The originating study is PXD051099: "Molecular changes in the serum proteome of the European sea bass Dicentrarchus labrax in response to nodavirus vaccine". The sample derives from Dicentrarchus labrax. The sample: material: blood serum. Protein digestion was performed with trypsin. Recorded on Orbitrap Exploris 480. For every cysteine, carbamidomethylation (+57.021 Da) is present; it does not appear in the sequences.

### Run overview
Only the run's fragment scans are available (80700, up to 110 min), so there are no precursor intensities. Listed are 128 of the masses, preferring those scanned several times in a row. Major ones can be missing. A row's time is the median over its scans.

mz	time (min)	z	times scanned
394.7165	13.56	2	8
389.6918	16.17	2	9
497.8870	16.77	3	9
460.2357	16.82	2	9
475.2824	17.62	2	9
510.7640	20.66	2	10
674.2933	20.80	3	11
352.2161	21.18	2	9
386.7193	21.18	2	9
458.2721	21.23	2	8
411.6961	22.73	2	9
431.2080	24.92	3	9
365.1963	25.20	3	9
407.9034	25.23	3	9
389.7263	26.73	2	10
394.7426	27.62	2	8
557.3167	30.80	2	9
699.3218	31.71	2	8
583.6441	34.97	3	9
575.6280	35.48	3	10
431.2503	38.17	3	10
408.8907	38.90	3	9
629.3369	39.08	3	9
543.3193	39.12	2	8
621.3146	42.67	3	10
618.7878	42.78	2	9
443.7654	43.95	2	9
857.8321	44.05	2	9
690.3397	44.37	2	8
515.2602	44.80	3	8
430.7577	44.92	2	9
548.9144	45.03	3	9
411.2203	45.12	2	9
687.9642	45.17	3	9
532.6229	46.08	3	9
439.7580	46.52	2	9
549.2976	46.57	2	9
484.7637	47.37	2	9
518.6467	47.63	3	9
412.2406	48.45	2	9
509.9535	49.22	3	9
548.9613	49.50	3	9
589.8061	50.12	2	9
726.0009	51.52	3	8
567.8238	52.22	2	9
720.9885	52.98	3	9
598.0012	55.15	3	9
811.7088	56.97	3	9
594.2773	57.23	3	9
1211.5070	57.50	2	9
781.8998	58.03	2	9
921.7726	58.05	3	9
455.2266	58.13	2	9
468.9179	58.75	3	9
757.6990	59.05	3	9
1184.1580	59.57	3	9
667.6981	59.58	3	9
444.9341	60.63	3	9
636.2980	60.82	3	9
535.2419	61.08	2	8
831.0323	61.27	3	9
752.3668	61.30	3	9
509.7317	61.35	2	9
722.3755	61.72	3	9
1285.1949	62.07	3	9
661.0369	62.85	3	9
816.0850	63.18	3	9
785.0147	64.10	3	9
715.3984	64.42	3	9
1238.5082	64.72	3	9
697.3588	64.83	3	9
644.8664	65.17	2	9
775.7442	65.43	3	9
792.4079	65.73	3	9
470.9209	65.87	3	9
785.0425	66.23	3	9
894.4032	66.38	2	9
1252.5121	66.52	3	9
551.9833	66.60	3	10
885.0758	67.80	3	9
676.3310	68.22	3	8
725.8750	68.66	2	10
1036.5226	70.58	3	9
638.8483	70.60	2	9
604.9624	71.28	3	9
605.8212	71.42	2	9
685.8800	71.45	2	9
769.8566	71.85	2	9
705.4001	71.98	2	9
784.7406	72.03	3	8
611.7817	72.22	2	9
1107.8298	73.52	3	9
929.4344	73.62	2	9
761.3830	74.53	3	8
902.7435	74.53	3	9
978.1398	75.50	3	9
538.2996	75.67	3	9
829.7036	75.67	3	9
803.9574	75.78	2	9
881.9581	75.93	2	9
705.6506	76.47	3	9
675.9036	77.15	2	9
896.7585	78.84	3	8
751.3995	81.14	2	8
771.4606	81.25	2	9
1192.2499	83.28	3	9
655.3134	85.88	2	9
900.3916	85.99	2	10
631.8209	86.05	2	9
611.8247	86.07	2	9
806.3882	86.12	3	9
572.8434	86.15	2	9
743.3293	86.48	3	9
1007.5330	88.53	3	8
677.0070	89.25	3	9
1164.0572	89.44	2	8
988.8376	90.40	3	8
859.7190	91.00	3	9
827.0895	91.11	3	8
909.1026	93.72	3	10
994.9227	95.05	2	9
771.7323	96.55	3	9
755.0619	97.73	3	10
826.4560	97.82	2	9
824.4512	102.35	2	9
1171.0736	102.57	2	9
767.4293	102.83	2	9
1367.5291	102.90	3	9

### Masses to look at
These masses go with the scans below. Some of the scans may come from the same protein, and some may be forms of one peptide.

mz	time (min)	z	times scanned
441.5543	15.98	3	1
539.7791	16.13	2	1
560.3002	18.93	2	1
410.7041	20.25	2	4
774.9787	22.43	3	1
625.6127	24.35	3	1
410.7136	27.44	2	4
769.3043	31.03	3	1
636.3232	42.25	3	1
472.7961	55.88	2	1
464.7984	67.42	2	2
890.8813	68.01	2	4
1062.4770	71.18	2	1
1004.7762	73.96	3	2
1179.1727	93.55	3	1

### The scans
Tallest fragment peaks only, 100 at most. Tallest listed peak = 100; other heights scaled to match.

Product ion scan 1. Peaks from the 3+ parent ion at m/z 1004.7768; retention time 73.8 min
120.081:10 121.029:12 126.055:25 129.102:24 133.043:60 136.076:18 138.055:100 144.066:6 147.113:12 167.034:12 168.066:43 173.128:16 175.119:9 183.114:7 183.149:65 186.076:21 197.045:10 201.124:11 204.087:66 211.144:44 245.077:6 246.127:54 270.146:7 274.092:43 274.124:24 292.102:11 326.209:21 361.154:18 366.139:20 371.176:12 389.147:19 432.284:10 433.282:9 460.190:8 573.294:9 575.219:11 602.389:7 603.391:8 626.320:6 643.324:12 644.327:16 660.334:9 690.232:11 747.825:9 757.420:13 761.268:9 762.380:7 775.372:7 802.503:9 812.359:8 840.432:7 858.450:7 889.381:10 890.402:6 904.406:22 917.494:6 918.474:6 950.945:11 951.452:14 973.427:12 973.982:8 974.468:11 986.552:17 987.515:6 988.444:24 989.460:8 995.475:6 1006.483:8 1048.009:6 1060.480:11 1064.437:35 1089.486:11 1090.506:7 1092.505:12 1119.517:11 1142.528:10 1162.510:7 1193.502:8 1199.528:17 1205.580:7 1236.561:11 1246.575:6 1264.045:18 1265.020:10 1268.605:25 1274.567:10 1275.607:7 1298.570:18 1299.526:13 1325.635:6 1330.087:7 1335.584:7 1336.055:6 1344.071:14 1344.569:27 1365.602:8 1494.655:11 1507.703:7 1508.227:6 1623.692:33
Putative IDs: {"CLDADDAKVTFEEEPGKDVYDECPLP": "secure"}
Protein: Anion exchange protein (A0A8C4NLS8)
Peaks accounted for:
y3	326.209
b2	274.124
b3	389.147
b4	460.190
b5	575.219
b6	690.232
b7	761.268
b8	889.381
b9	988.444
b10	1089.486
b11	1236.561
b12	1365.602
b13	1494.655
b13++	747.825
b14	1623.692
b14++	812.359
b19++	1060.480
b21++	1199.528
b22++	1264.045
b23++	1344.071
y2-H2O	211.144
y11-H2O	1274.567
a1	133.043
a2	246.127
a3	361.154
CPL internal	371.176
PGKDVY internal	660.334
imm F	120.081
imm Y	136.076
b23++ iso1	1344.569

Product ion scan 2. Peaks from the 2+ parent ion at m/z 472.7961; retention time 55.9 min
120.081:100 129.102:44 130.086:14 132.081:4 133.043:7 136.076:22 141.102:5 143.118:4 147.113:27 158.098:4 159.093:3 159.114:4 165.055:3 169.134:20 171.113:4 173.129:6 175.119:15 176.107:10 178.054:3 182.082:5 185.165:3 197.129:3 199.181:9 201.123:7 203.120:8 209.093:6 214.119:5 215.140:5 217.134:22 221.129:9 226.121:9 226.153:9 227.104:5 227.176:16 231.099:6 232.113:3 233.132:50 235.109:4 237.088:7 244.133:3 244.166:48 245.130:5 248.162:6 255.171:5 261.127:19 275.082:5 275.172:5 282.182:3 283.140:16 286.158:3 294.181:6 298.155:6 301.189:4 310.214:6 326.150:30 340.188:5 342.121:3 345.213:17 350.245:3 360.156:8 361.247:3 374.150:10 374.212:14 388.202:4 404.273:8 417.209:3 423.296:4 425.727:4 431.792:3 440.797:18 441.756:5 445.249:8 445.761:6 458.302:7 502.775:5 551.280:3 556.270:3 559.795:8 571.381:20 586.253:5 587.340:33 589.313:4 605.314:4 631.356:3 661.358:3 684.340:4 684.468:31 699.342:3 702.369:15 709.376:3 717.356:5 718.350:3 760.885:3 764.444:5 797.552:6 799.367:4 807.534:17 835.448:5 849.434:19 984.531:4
Putative IDs: {"M[+15.9949]LLLITPK": "secure"}
Protein: Anion exchange protein (A0A8C4NLS8)
Peaks accounted for:
y1	147.113
y2	244.166
y3	345.213
y4	458.302
y5	571.381
y6	684.468
y7	797.552
b2	261.127
b3	374.212
y1-H2O	129.102
y1-NH3	130.086
y2-H2O	226.153
b2-CH4SO	197.129
b3-CH4SO	310.214
b4-CH4SO	423.296
a2	233.132
prec-CH4SO++	440.797

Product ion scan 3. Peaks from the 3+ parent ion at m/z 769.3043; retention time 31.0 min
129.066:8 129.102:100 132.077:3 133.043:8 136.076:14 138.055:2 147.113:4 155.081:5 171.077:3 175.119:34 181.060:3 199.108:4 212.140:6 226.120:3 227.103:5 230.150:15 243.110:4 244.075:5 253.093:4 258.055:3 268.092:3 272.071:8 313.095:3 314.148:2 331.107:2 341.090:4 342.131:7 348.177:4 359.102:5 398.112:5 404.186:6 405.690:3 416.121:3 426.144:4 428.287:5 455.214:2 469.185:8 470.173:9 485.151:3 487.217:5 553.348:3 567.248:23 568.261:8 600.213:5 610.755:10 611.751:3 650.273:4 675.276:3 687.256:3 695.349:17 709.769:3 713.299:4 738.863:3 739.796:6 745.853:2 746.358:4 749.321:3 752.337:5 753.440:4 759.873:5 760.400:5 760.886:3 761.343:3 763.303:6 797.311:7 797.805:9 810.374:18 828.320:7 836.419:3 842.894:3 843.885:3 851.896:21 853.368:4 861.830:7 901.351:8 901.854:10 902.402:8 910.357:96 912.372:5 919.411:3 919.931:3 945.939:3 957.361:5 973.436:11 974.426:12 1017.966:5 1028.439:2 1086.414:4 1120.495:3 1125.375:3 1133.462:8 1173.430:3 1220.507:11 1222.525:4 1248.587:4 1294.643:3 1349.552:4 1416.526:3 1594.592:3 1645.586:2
Putative IDs: {"CN[-17.0265]TKPEDEESCYDKYNDR": "favoured"}
Protein: Fibronectin (fn1b, A0A8C4HY70), if the peptide is right
Peaks accounted for:
y1	175.119
y3	404.186
y4	567.248
y5	695.349
y5++	348.177
y6	810.374
y6++	405.690
y7	973.436
y7++	487.217
y8	1133.462
y9	1220.507
y9++	610.755
y10	1349.552
y10++	675.276
y11++	739.796
y12++	797.311
y13++	861.830
y14++	910.357
b2	258.055
b3	359.102
b6	713.299
b7	828.320
b8	957.361
b9	1086.414
b10	1173.430
y14-H2O++	901.351
y14-NH3++	901.854
b3-H2O	341.090
b4-H2O	469.185
b4-NH3	470.173
a1	133.043
a3	331.107
prec-H2O+++	763.303
PE-CO internal	199.108
TK-H2O internal	212.140
PE internal	227.103
TK internal	230.150
PED internal	342.131
PEDEE internal	600.213
imm Y	136.076

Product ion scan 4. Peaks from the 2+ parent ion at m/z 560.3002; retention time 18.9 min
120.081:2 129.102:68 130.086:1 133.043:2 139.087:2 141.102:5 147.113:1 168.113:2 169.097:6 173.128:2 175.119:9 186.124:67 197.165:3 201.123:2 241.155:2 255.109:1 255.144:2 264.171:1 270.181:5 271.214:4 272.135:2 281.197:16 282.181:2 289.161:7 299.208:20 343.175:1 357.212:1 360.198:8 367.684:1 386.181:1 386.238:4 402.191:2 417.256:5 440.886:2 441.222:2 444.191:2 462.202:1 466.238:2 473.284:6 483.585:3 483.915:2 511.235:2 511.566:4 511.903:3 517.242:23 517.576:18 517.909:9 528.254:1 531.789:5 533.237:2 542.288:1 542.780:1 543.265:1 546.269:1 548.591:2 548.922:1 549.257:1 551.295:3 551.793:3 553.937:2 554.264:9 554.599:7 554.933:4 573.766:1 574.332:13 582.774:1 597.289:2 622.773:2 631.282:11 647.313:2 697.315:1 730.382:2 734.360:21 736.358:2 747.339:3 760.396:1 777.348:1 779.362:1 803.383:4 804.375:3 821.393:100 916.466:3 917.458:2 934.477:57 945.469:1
Putative IDs: {"GKISCTIANR": "secure"}
Protein: Fibronectin (fn1b, A0A8C4HY70)
Peaks accounted for:
y1	175.119
y2	289.161
y3	360.198
y4	473.284
y5	574.332
y6	734.360
y6++	367.684
y7	821.393
y8	934.477
y9++	531.789
b2	186.124
b3	299.208
b4	386.238
b5	546.269
b6	647.313
b7	760.396
y2-NH3	272.135
y3-NH3	343.175
y7-H2O	803.383
y7-H2O++	402.191
y8-H2O	916.466
y8-NH3	917.458
b2-H2O	168.113
b2-NH3	169.097
b3-H2O	281.197
b3-NH3	282.181
a3	271.214
prec-H2O++	551.295
IS-CO internal	173.128
IS internal	201.123
ISCT internal	462.202
imm C(cam)	133.043
prec-H2O++ iso1	551.793

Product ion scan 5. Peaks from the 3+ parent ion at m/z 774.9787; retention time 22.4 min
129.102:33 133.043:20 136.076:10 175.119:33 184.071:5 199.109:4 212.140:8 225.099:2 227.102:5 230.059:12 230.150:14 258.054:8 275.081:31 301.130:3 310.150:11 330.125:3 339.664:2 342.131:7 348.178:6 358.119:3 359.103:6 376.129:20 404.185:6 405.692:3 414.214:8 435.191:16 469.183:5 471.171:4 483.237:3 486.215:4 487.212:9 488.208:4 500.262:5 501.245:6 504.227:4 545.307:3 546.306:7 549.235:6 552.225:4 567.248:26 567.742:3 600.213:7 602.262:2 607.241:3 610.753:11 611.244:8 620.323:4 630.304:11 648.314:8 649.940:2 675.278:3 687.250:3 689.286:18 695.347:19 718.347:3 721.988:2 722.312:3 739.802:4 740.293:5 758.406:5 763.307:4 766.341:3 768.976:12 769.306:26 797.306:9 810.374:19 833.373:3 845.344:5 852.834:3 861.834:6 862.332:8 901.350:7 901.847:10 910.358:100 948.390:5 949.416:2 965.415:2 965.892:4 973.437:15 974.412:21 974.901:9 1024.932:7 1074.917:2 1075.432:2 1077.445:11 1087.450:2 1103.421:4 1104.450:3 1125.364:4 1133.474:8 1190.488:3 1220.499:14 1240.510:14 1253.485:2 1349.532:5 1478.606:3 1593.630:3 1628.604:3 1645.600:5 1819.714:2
Putative IDs: {"CNTKPEDEESCYDKYNDR": "secure"}
Protein: Fibronectin (fn1b, A0A8C4HY70)
Peaks accounted for:
y1	175.119
y3	404.185
y4	567.248
y5	695.347
y5++	348.178
y6	810.374
y6++	405.692
y7	973.437
y8	1133.474
y9	1220.499
y9++	610.753
y10	1349.532
y10++	675.278
y11	1478.606
y11++	739.802
y12	1593.630
y12++	797.306
y13++	861.834
y14	1819.714
y14++	910.358
y15++	974.412
y15+++	649.940
y16++	1024.932
b2	275.081
b3	376.129
b4	504.227
b7	845.344
b9	1103.421
b9++	552.225
b13	1628.604
b17++	1074.917
y4-H2O	549.235
y5-NH3++	339.664
y13-H2O++	852.834
y14-H2O++	901.350
y14-NH3++	901.847
y15-H2O++	965.415
y15-NH3++	965.892
b2-NH3	258.054
b3-H2O	358.119
b3-NH3	359.103
b4-H2O	486.215
a1	133.043
a9	1075.432
prec-H2O+++	768.976
prec-NH3+++	769.306
PE-CO internal	199.109
TK-H2O internal	212.140
PE internal	227.102
TK internal	230.150
PED internal	342.131
PEDE internal	471.171
PEDEE internal	600.213
PEDEES internal	687.250
imm Y	136.076
y13++ iso1	862.332

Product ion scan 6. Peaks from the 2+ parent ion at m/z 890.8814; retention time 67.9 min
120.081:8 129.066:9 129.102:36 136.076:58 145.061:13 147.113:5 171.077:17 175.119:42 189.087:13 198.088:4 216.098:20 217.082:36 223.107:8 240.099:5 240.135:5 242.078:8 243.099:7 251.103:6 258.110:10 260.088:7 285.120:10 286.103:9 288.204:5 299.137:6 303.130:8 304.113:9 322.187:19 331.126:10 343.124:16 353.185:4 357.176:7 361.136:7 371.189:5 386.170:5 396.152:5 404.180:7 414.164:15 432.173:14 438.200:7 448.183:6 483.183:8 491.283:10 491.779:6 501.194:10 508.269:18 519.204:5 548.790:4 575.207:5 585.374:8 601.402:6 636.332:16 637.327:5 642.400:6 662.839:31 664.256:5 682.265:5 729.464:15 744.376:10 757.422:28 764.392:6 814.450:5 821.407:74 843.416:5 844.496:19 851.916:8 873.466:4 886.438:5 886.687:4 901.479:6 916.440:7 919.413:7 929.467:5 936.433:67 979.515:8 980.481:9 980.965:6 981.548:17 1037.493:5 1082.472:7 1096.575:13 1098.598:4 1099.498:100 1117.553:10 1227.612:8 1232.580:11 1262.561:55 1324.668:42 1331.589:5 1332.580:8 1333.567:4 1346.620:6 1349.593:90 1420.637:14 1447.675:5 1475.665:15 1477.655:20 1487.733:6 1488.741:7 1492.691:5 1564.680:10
Putative IDs: {"TDSGASYYDGQQWFR": "secure"}
Protein: Fibronectin (fn1b, A0A8C4HY70)
Peaks accounted for:
y1	175.119
y2	322.187
y3	508.269
y4	636.332
y5	764.392
y6	821.407
y7	936.433
y8	1099.498
y9	1262.561
y10	1349.593
y11	1420.637
y12	1477.655
y13	1564.680
b2	217.082
b3	304.113
b4	361.136
b5	432.173
b6	519.204
b7	682.265
y7-NH3	919.413
y8-NH3	1082.472
y10-H2O	1331.589
y10-NH3	1332.580
b3-H2O	286.103
b4-H2O	343.124
b5-H2O	414.164
b6-H2O	501.194
b7-H2O	664.256
a2	189.087
a5	404.180
GA internal	129.066
SG internal	145.061
SGA-H2O internal	198.088
SGA internal	216.098
SY-CO internal	223.107
DSG-H2O internal	242.078
SY internal	251.103
DSG internal	260.088
SGAS internal	303.130
DSGA internal	331.126
imm F	120.081
imm Y	136.076

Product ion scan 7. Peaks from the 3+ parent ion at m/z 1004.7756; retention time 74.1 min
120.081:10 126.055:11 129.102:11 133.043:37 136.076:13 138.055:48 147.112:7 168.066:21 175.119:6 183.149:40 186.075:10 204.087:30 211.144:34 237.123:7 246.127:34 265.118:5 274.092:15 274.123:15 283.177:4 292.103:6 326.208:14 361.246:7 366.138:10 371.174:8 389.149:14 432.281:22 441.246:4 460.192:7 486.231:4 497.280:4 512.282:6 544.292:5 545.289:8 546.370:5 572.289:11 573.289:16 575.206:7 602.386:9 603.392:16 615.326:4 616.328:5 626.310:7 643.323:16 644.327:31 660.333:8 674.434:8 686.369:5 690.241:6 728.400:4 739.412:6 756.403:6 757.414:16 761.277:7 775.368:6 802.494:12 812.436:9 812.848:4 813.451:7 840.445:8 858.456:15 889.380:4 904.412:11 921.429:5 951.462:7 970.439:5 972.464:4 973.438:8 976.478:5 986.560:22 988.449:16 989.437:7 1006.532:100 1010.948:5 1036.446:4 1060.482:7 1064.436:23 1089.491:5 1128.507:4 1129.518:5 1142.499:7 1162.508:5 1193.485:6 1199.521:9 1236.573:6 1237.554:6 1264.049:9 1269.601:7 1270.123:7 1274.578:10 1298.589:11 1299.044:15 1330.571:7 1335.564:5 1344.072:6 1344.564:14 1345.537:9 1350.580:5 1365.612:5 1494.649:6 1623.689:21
The same precursor as scan 1 and at about the same time. Shared peaks include scan 1's b12, b13, b14, b19++, b21++, b22++, b23++ and y3.
Putative IDs: {"CLDADDAKVTFEEEPGKDVYDECPLP": "secure"}
Protein: Anion exchange protein (A0A8C4NLS8)
Peaks accounted for:
y3	326.208
y4	486.231
b2	274.123
b3	389.149
b4	460.192
b5	575.206
b6	690.241
b7	761.277
b8	889.380
b9	988.449
b10	1089.491
b11	1236.573
b12	1365.612
b13	1494.649
b14	1623.689
b18++	1010.948
b19++	1060.482
b21++	1199.521
b22++	1264.049
b23++	1344.072
y2-H2O	211.144
y11-H2O	1274.578
b9-H2O	970.439
b23-NH3++	1335.564
a1	133.043
a2	246.127
PGK internal	283.177
CPL internal	371.174
PGKDVY internal	660.333
imm F	120.081
imm Y	136.076
b23++ iso1	1344.564

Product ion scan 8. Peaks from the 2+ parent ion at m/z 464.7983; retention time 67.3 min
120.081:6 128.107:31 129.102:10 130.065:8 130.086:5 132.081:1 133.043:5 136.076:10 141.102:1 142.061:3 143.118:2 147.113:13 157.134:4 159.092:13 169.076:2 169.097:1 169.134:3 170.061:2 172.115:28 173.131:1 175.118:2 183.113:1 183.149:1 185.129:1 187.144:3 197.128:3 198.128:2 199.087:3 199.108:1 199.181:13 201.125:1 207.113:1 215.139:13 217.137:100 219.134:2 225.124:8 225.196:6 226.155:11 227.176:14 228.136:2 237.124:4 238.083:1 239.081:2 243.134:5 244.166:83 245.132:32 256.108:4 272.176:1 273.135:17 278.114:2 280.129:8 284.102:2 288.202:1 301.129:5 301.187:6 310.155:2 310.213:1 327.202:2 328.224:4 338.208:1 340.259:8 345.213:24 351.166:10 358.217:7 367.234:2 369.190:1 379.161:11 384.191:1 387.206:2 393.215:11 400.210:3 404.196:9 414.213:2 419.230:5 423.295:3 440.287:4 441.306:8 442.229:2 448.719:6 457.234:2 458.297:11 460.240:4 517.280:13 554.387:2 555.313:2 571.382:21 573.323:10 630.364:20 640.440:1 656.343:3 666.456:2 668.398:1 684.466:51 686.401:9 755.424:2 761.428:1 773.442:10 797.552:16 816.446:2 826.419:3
Compared with scan 2, the neutral mass is about 16.00 Da lighter. Recurring here: scan 2's y1, y2, y3, y4, y5, y6 and y7. Moved by the same mass: that scan's b2 to 245.132, b3 to 358.217.
Putative IDs: {"MLLLITPK": "secure"}
Protein: Anion exchange protein (A0A8C4NLS8)
Peaks accounted for:
y1	147.113
y2	244.166
y3	345.213
y4	458.297
y5	571.382
y6	684.466
y7	797.552
b2	245.132
b3	358.217
y1-H2O	129.102
y1-NH3	130.086
y2-H2O	226.155
y3-H2O	327.202
y4-H2O	440.287
y6-H2O	666.456
a2	217.137
IT-CO internal	187.144
IT-H2O internal	197.128
TP internal	199.108
LL-CO internal	199.181
IT internal	215.139
LL internal	227.176
LIT-H2O internal	310.213
LIT internal	328.224
LLL internal	340.259
LLIT internal	441.306

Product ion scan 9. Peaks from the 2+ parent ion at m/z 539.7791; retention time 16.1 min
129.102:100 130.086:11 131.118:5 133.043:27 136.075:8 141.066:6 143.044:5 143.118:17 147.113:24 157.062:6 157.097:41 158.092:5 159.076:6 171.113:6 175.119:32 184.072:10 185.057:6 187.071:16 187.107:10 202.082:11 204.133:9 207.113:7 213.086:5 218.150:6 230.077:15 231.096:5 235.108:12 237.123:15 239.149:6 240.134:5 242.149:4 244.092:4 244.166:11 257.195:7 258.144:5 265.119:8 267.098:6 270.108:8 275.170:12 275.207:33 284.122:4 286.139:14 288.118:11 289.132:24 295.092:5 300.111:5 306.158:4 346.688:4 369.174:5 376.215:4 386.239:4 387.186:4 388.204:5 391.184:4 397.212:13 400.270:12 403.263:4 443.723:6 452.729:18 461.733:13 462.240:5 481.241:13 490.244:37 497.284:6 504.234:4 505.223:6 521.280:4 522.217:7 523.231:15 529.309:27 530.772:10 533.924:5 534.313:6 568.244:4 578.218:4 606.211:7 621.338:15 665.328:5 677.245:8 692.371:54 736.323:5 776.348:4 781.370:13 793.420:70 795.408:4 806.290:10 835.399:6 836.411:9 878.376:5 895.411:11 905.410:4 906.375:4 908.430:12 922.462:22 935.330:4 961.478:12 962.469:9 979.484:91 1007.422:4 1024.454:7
Putative IDs: {"VGETYERPK": "secure"}
Protein: Fibronectin (fn1b, A0A8C4HY70)
Peaks accounted for:
y1	147.113
y2	244.166
y3	400.270
y4	529.309
y5	692.371
y5++	346.688
y6	793.420
y6++	397.212
y7	922.462
y7++	461.733
y8	979.484
y8++	490.244
b2	157.097
b3	286.139
b4	387.186
b7	835.399
y1-NH3	130.086
y6-H2O++	388.204
y7-H2O++	452.729
y8-H2O	961.478
y8-NH3	962.469
y8-H2O++	481.241
b4-H2O	369.174
a2	129.102
a3	258.144
prec-H2O++	530.772
GE-CO internal	159.076
GE internal	187.071
ET-H2O internal	213.086
ET internal	231.096
TY-CO internal	237.123
TY internal	265.119
GET-H2O internal	270.108
GET internal	288.118
imm Y	136.075

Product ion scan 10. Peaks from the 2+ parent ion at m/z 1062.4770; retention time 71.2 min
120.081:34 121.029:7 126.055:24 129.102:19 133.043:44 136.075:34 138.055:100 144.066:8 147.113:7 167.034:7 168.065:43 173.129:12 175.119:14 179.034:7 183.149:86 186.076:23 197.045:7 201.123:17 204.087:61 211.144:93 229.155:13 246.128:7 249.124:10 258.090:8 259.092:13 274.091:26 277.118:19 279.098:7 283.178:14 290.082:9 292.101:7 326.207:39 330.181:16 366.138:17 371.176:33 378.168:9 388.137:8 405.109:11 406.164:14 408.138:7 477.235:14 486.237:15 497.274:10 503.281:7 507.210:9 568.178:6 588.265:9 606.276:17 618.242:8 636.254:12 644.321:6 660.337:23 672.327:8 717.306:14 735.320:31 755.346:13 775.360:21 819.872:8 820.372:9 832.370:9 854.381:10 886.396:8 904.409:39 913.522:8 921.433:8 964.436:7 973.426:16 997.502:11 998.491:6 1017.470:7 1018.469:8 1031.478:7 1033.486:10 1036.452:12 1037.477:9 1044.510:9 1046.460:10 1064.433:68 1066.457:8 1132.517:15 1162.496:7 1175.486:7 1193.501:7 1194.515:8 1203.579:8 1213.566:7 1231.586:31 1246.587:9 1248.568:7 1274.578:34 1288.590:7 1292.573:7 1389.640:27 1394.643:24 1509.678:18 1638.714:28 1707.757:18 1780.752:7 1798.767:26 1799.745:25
Against scan 7, the neutral mass is about 888.37 Da lighter. Shared peaks include scan 7's y3 and y4. Shifted by that mass, divided by the ion's charge: that scan's b10 to 201.123 (b2 here), b12 to 477.235 (b4 here), b13 to 606.276 (b5 here), b14 to 735.320 (b6 here), b21++ to 755.346 (b13++ here).
Putative IDs: {"VTFEEEPGKDVYDECPLP": "secure"}
Protein: Anion exchange protein (A0A8C4NLS8)
Peaks accounted for:
y2	229.155
y3	326.207
y4	486.237
y11	1292.573
y12	1389.640
b2	201.123
b4	477.235
b5	606.276
b6	735.320
b7	832.370
b10	1132.517
b11	1231.586
b12	1394.643
b13	1509.678
b13++	755.346
b14	1638.714
b14++	819.872
b15	1798.767
y2-H2O	211.144
y11-H2O	1274.578
b3-H2O	330.181
b5-H2O	588.265
b6-H2O	717.306
b11-H2O	1213.566
b15-H2O	1780.752
a2	173.129
PGK internal	283.178
CPL internal	371.176
TFE internal	378.168
EEE internal	388.137
DEC internal	405.109
FEE internal	406.164
YDE internal	408.138
PGKDV internal	497.274
TFEE internal	507.210
PGKDVY internal	660.337
imm F	120.081
imm C(cam)	133.043
imm Y	136.075
b14++ iso1	820.372

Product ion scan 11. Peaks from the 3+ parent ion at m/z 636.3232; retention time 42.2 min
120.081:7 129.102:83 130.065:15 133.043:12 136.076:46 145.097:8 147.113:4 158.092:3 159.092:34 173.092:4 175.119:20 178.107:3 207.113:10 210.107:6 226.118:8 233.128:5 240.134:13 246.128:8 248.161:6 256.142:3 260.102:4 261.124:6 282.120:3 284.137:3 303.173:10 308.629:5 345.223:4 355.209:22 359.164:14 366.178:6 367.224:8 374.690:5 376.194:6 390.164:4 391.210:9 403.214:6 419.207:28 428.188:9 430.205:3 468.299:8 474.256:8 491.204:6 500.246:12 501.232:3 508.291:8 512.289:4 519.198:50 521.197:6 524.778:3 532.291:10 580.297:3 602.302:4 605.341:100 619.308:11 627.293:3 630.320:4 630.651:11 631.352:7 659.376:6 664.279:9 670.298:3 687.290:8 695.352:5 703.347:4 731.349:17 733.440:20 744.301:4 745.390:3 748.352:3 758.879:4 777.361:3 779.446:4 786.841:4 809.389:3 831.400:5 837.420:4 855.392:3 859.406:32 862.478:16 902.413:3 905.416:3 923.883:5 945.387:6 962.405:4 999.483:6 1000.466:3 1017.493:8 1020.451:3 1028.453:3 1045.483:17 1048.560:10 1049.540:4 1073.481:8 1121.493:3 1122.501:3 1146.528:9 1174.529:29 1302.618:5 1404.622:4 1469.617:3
Putative IDs: {"SFRPNEQWEKPYLGR": "secure"}
Protein: Fibronectin (fn1b, A0A8C4HY70)
Peaks accounted for:
y1	175.119
y3	345.223
y4	508.291
y5	605.341
y5++	303.173
y6	733.440
y6++	367.224
y7	862.478
y8	1048.560
y8++	524.778
y12++	758.879
b3	391.210
b5	602.302
b6	731.349
b6++	366.178
b7	859.406
b7++	430.205
b8	1045.483
b9	1174.529
b10	1302.618
y1-NH3	158.092
y9-NH3++	580.297
b8-NH3	1028.453
a2	207.113
a6	703.347
a8	1017.493
a9	1146.528
prec-H2O+++	630.320
prec-NH3+++	630.651
PY-CO internal	233.128
PY internal	261.124
imm F	120.081
imm Y	136.076
imm W	159.092

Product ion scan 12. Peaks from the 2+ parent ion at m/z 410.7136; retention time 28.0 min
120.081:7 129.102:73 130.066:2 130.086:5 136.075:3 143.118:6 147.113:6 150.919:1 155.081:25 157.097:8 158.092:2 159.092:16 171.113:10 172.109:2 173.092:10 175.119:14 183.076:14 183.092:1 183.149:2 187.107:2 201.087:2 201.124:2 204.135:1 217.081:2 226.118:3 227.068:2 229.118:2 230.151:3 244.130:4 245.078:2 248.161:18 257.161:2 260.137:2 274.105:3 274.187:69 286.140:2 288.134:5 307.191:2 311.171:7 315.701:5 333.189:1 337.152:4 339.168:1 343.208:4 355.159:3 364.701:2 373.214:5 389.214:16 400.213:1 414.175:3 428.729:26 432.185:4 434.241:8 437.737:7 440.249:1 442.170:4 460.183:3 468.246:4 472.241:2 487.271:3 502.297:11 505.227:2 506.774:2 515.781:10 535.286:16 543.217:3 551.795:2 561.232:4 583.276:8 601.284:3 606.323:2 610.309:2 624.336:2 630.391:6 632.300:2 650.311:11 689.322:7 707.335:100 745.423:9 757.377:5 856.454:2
Putative IDs: {"IGDTWTK": "secure"}
Protein: Fibronectin (fn1b, A0A8C4HY70)
Peaks accounted for:
y1	147.113
y2	248.161
y3	434.241
y4	535.286
y5	650.311
y6	707.335
b2	171.113
b3	286.140
y1-H2O	129.102
y1-NH3	130.086
y2-H2O	230.151
y5-H2O	632.300
y6-H2O	689.322
a2	143.118
GDT internal	274.105
GDTW internal	460.183
imm W	159.092
Probably mixed in: EAGVEDKIDVR/3 at m/z 410.88, with y1 175.119, b2 201.087, y2 274.187, y3 389.214, y4 502.297, y5 630.391, y6 745.423

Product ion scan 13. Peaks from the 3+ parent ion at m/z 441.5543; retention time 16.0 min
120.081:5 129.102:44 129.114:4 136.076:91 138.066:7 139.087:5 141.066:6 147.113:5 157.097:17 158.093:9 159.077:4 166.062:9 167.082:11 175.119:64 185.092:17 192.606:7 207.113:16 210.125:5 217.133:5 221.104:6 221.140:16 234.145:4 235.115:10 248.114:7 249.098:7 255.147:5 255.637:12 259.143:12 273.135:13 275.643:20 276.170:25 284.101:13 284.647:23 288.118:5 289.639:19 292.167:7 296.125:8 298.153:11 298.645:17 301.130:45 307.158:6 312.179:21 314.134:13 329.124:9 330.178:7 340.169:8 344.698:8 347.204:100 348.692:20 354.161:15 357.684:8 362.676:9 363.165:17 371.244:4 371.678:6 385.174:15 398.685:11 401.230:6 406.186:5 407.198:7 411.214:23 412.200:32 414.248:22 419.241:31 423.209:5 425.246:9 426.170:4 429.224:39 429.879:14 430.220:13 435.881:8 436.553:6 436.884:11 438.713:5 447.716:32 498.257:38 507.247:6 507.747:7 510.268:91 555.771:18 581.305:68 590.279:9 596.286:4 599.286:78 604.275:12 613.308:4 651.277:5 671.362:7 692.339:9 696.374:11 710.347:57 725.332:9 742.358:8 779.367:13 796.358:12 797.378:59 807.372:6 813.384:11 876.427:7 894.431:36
Putative IDs: {"KYHPSEAYATR": "secure"}
Protein: Anion exchange protein (A0A8C4NLS8)
Peaks accounted for:
y1	175.119
y2	276.170
y3	347.204
y4	510.268
y4++	255.637
y5	581.305
y6	710.347
y7	797.378
y8	894.431
y8++	447.716
b2	292.167
b3	429.224
b5	613.308
b5++	307.158
b6	742.358
b6++	371.678
b7	813.384
b7++	407.198
y1-NH3	158.093
y2-NH3	259.143
y3-NH3	330.178
y6-H2O	692.339
y7-H2O	779.367
y8-H2O	876.427
y8-H2O++	438.713
y9-H2O++	507.247
b3-H2O	411.214
b3-NH3	412.200
b5-NH3	596.286
b5-H2O++	298.153
b5-NH3++	298.645
b6-NH3	725.332
b6-H2O++	362.676
b6-NH3++	363.165
b7-NH3	796.358
b7-NH3++	398.685
a3	401.230
prec-NH3+++	435.881
PS-CO internal	157.097
PS-H2O internal	167.082
PS internal	185.092
YH-CO internal	273.135
SEA internal	288.118
PSE-H2O internal	296.125
YH internal	301.130
PSE internal	314.134
PSEA internal	385.174
imm R	129.114
imm Y	136.076
y9-H2O++ iso1	507.747

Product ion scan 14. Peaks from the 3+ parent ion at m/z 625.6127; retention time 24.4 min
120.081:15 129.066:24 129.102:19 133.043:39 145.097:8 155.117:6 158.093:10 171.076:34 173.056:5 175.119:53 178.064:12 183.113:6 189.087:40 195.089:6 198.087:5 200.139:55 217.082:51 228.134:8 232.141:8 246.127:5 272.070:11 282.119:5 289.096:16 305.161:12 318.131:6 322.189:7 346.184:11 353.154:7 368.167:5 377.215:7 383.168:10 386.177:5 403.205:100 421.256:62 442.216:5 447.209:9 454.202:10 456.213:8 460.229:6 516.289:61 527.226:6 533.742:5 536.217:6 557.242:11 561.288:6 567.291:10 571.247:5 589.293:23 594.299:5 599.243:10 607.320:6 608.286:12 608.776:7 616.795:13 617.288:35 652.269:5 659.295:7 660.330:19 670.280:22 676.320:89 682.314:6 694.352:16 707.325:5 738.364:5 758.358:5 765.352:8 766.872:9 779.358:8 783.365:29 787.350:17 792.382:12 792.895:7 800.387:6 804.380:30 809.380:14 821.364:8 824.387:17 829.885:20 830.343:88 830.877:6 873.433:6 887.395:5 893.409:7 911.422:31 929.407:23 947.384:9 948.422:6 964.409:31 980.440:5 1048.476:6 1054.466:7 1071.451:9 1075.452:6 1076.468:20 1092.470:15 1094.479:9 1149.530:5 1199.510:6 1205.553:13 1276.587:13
Putative IDs: {"TDTSGHALQCQCLGNGR": "secure"}
Protein: Fibronectin (fn1b, A0A8C4HY70)
Peaks accounted for:
y1	175.119
y2	232.141
y3	346.184
y4	403.205
y5	516.289
y6	676.320
y7	804.380
y8	964.409
y9	1092.470
y10	1205.553
y11	1276.587
y12++	707.325
y14++	779.358
y15++	829.885
y16++	887.395
b2	217.082
b3	318.131
b6	599.243
b7	670.280
b8	783.365
b9	911.422
b9++	456.213
b10	1071.451
b11	1199.510
y1-NH3	158.093
y4-NH3	386.177
y6-NH3	659.295
y7-NH3	787.350
y8-NH3	947.384
y15-NH3++	821.364
b7-H2O	652.269
b8-H2O	765.352
b9-H2O	893.409
b9-H2O++	447.209
b10-H2O++	527.226
a2	189.087
a6	571.247
GH internal	195.089
SGH internal	282.119
QC internal	289.096
HAL internal	322.189
SGHA internal	353.154
TSGH internal	383.168
imm C(cam)	133.043

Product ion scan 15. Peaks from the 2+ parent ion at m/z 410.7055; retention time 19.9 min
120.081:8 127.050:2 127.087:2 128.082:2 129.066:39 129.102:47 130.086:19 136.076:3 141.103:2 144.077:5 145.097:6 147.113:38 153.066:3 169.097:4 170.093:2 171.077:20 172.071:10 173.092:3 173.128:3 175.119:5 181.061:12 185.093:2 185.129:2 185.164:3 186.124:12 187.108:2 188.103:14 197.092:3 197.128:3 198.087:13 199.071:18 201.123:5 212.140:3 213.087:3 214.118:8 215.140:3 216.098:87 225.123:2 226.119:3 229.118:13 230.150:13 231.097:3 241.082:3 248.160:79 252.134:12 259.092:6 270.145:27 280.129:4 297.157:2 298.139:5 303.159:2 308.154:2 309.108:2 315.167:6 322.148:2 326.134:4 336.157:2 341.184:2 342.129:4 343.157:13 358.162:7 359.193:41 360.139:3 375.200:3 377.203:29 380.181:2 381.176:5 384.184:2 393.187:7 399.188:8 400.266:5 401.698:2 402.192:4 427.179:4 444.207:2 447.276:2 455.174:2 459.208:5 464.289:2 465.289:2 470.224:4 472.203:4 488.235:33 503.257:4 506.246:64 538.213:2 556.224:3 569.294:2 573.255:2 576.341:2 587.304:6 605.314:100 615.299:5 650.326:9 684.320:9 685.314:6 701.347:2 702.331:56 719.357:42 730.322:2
Putative IDs: {"KGEEETK": "secure"}
Protein: Histone deacetylase 1 (LOC127359084, A0A8C4DCU1)
Peaks accounted for:
y1	147.113
y2	248.160
y3	377.203
y4	506.246
b2	186.124
b3	315.167
b4	444.207
b5	573.255
y1-H2O	129.102
y1-NH3	130.086
y2-H2O	230.150
y3-H2O	359.193
y4-H2O	488.235
b2-NH3	169.097
b3-H2O	297.157
b3-NH3	298.139
b4-NH3	427.179
b5-NH3	556.224
prec-H2O++	401.698
prec-NH3++	402.192
EET-H2O internal	342.129
EET internal	360.139

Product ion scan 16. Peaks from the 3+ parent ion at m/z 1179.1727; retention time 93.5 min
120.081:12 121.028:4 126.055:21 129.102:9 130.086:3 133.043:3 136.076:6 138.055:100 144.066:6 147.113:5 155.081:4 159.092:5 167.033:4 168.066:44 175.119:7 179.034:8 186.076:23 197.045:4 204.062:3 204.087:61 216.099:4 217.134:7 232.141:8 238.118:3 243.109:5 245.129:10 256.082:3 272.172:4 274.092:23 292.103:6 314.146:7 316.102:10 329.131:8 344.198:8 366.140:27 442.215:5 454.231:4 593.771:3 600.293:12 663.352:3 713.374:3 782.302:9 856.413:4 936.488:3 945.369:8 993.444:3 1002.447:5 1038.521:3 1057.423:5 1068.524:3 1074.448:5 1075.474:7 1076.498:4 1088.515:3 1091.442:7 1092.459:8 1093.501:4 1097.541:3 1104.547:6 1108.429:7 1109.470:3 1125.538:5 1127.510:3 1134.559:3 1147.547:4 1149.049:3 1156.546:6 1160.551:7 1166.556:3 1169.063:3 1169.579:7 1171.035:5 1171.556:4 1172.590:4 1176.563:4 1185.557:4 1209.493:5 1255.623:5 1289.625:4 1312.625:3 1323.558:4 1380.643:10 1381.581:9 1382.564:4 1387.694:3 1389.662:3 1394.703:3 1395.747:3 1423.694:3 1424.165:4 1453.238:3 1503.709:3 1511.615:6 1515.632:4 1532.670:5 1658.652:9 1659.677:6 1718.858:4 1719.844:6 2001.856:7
Putative IDs: {"NQAYGGNSNGQPCALPFVFMGNTYYSCTSDGR isolated at M+2": "probable"}
Protein: Fibronectin (fn1b, A0A8C4HY70)
Peaks accounted for:
y1	175.119
y2	232.141
y7	782.302
y8	945.369
y9	1108.429
y10	1209.493
y13	1511.615
y14	1658.652
y17	2001.856
y19++	1093.501
b2	243.109
b3	314.146
b11	1091.442
b15	1532.670
b15-NH3	1515.632
imm F	120.081
imm C(cam)	133.043
imm Y	136.076

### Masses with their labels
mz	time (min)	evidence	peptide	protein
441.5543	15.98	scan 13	KYHPSEAYATR	Anion exchange protein (A0A8C4NLS8)
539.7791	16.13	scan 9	VGETYERPK	fn1b
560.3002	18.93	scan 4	GKISCTIANR	fn1b
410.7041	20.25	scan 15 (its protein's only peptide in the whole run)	KGEEETK	Histone deacetylase 1 (A0A8C4DCU1) (rests on one peptide)
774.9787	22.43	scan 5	CNTKPEDEESCYDKYNDR	fn1b
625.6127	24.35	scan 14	TDTSGHALQCQCLGNGR	fn1b
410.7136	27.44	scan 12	IGDTWTK	fn1b
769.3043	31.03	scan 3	CN[-17.0265]TKPEDEESCYDKYNDR (uncertain)	fn1b, if the peptide is right
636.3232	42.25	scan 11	SFRPNEQWEKPYLGR	fn1b
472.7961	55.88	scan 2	M[+15.9949]LLLITPK	Anion exchange protein (A0A8C4NLS8)
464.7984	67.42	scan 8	MLLLITPK	Anion exchange protein (A0A8C4NLS8)
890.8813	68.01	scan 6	TDSGASYYDGQQWFR	fn1b
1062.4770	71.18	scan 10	VTFEEEPGKDVYDECPLP	Anion exchange protein (A0A8C4NLS8)
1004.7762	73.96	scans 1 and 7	CLDADDAKVTFEEEPGKDVYDECPLP	Anion exchange protein (A0A8C4NLS8)
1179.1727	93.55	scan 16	NQAYGGNSNGQPCALPFVFMGNTYYSCTSDGR isolated at M+2	fn1b

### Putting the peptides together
- Scans 1, 2, 7, 8, 10 and 13: 4 peptides of Anion exchange protein (A0A8C4NLS8). These scans cover residues 809-827 and 885-910 of its 910 residues.
- Scans 4, 5, 6, 9, 11, 12, 14 and 16: 8 peptides of Fibronectin (fn1b, A0A8C4HY70). These scans cover residues 56-70, 84-101, 105-113, 128-137, 239-262, 300-314 and 339-370 of its 2368 residues. Scan 3 may belong here too.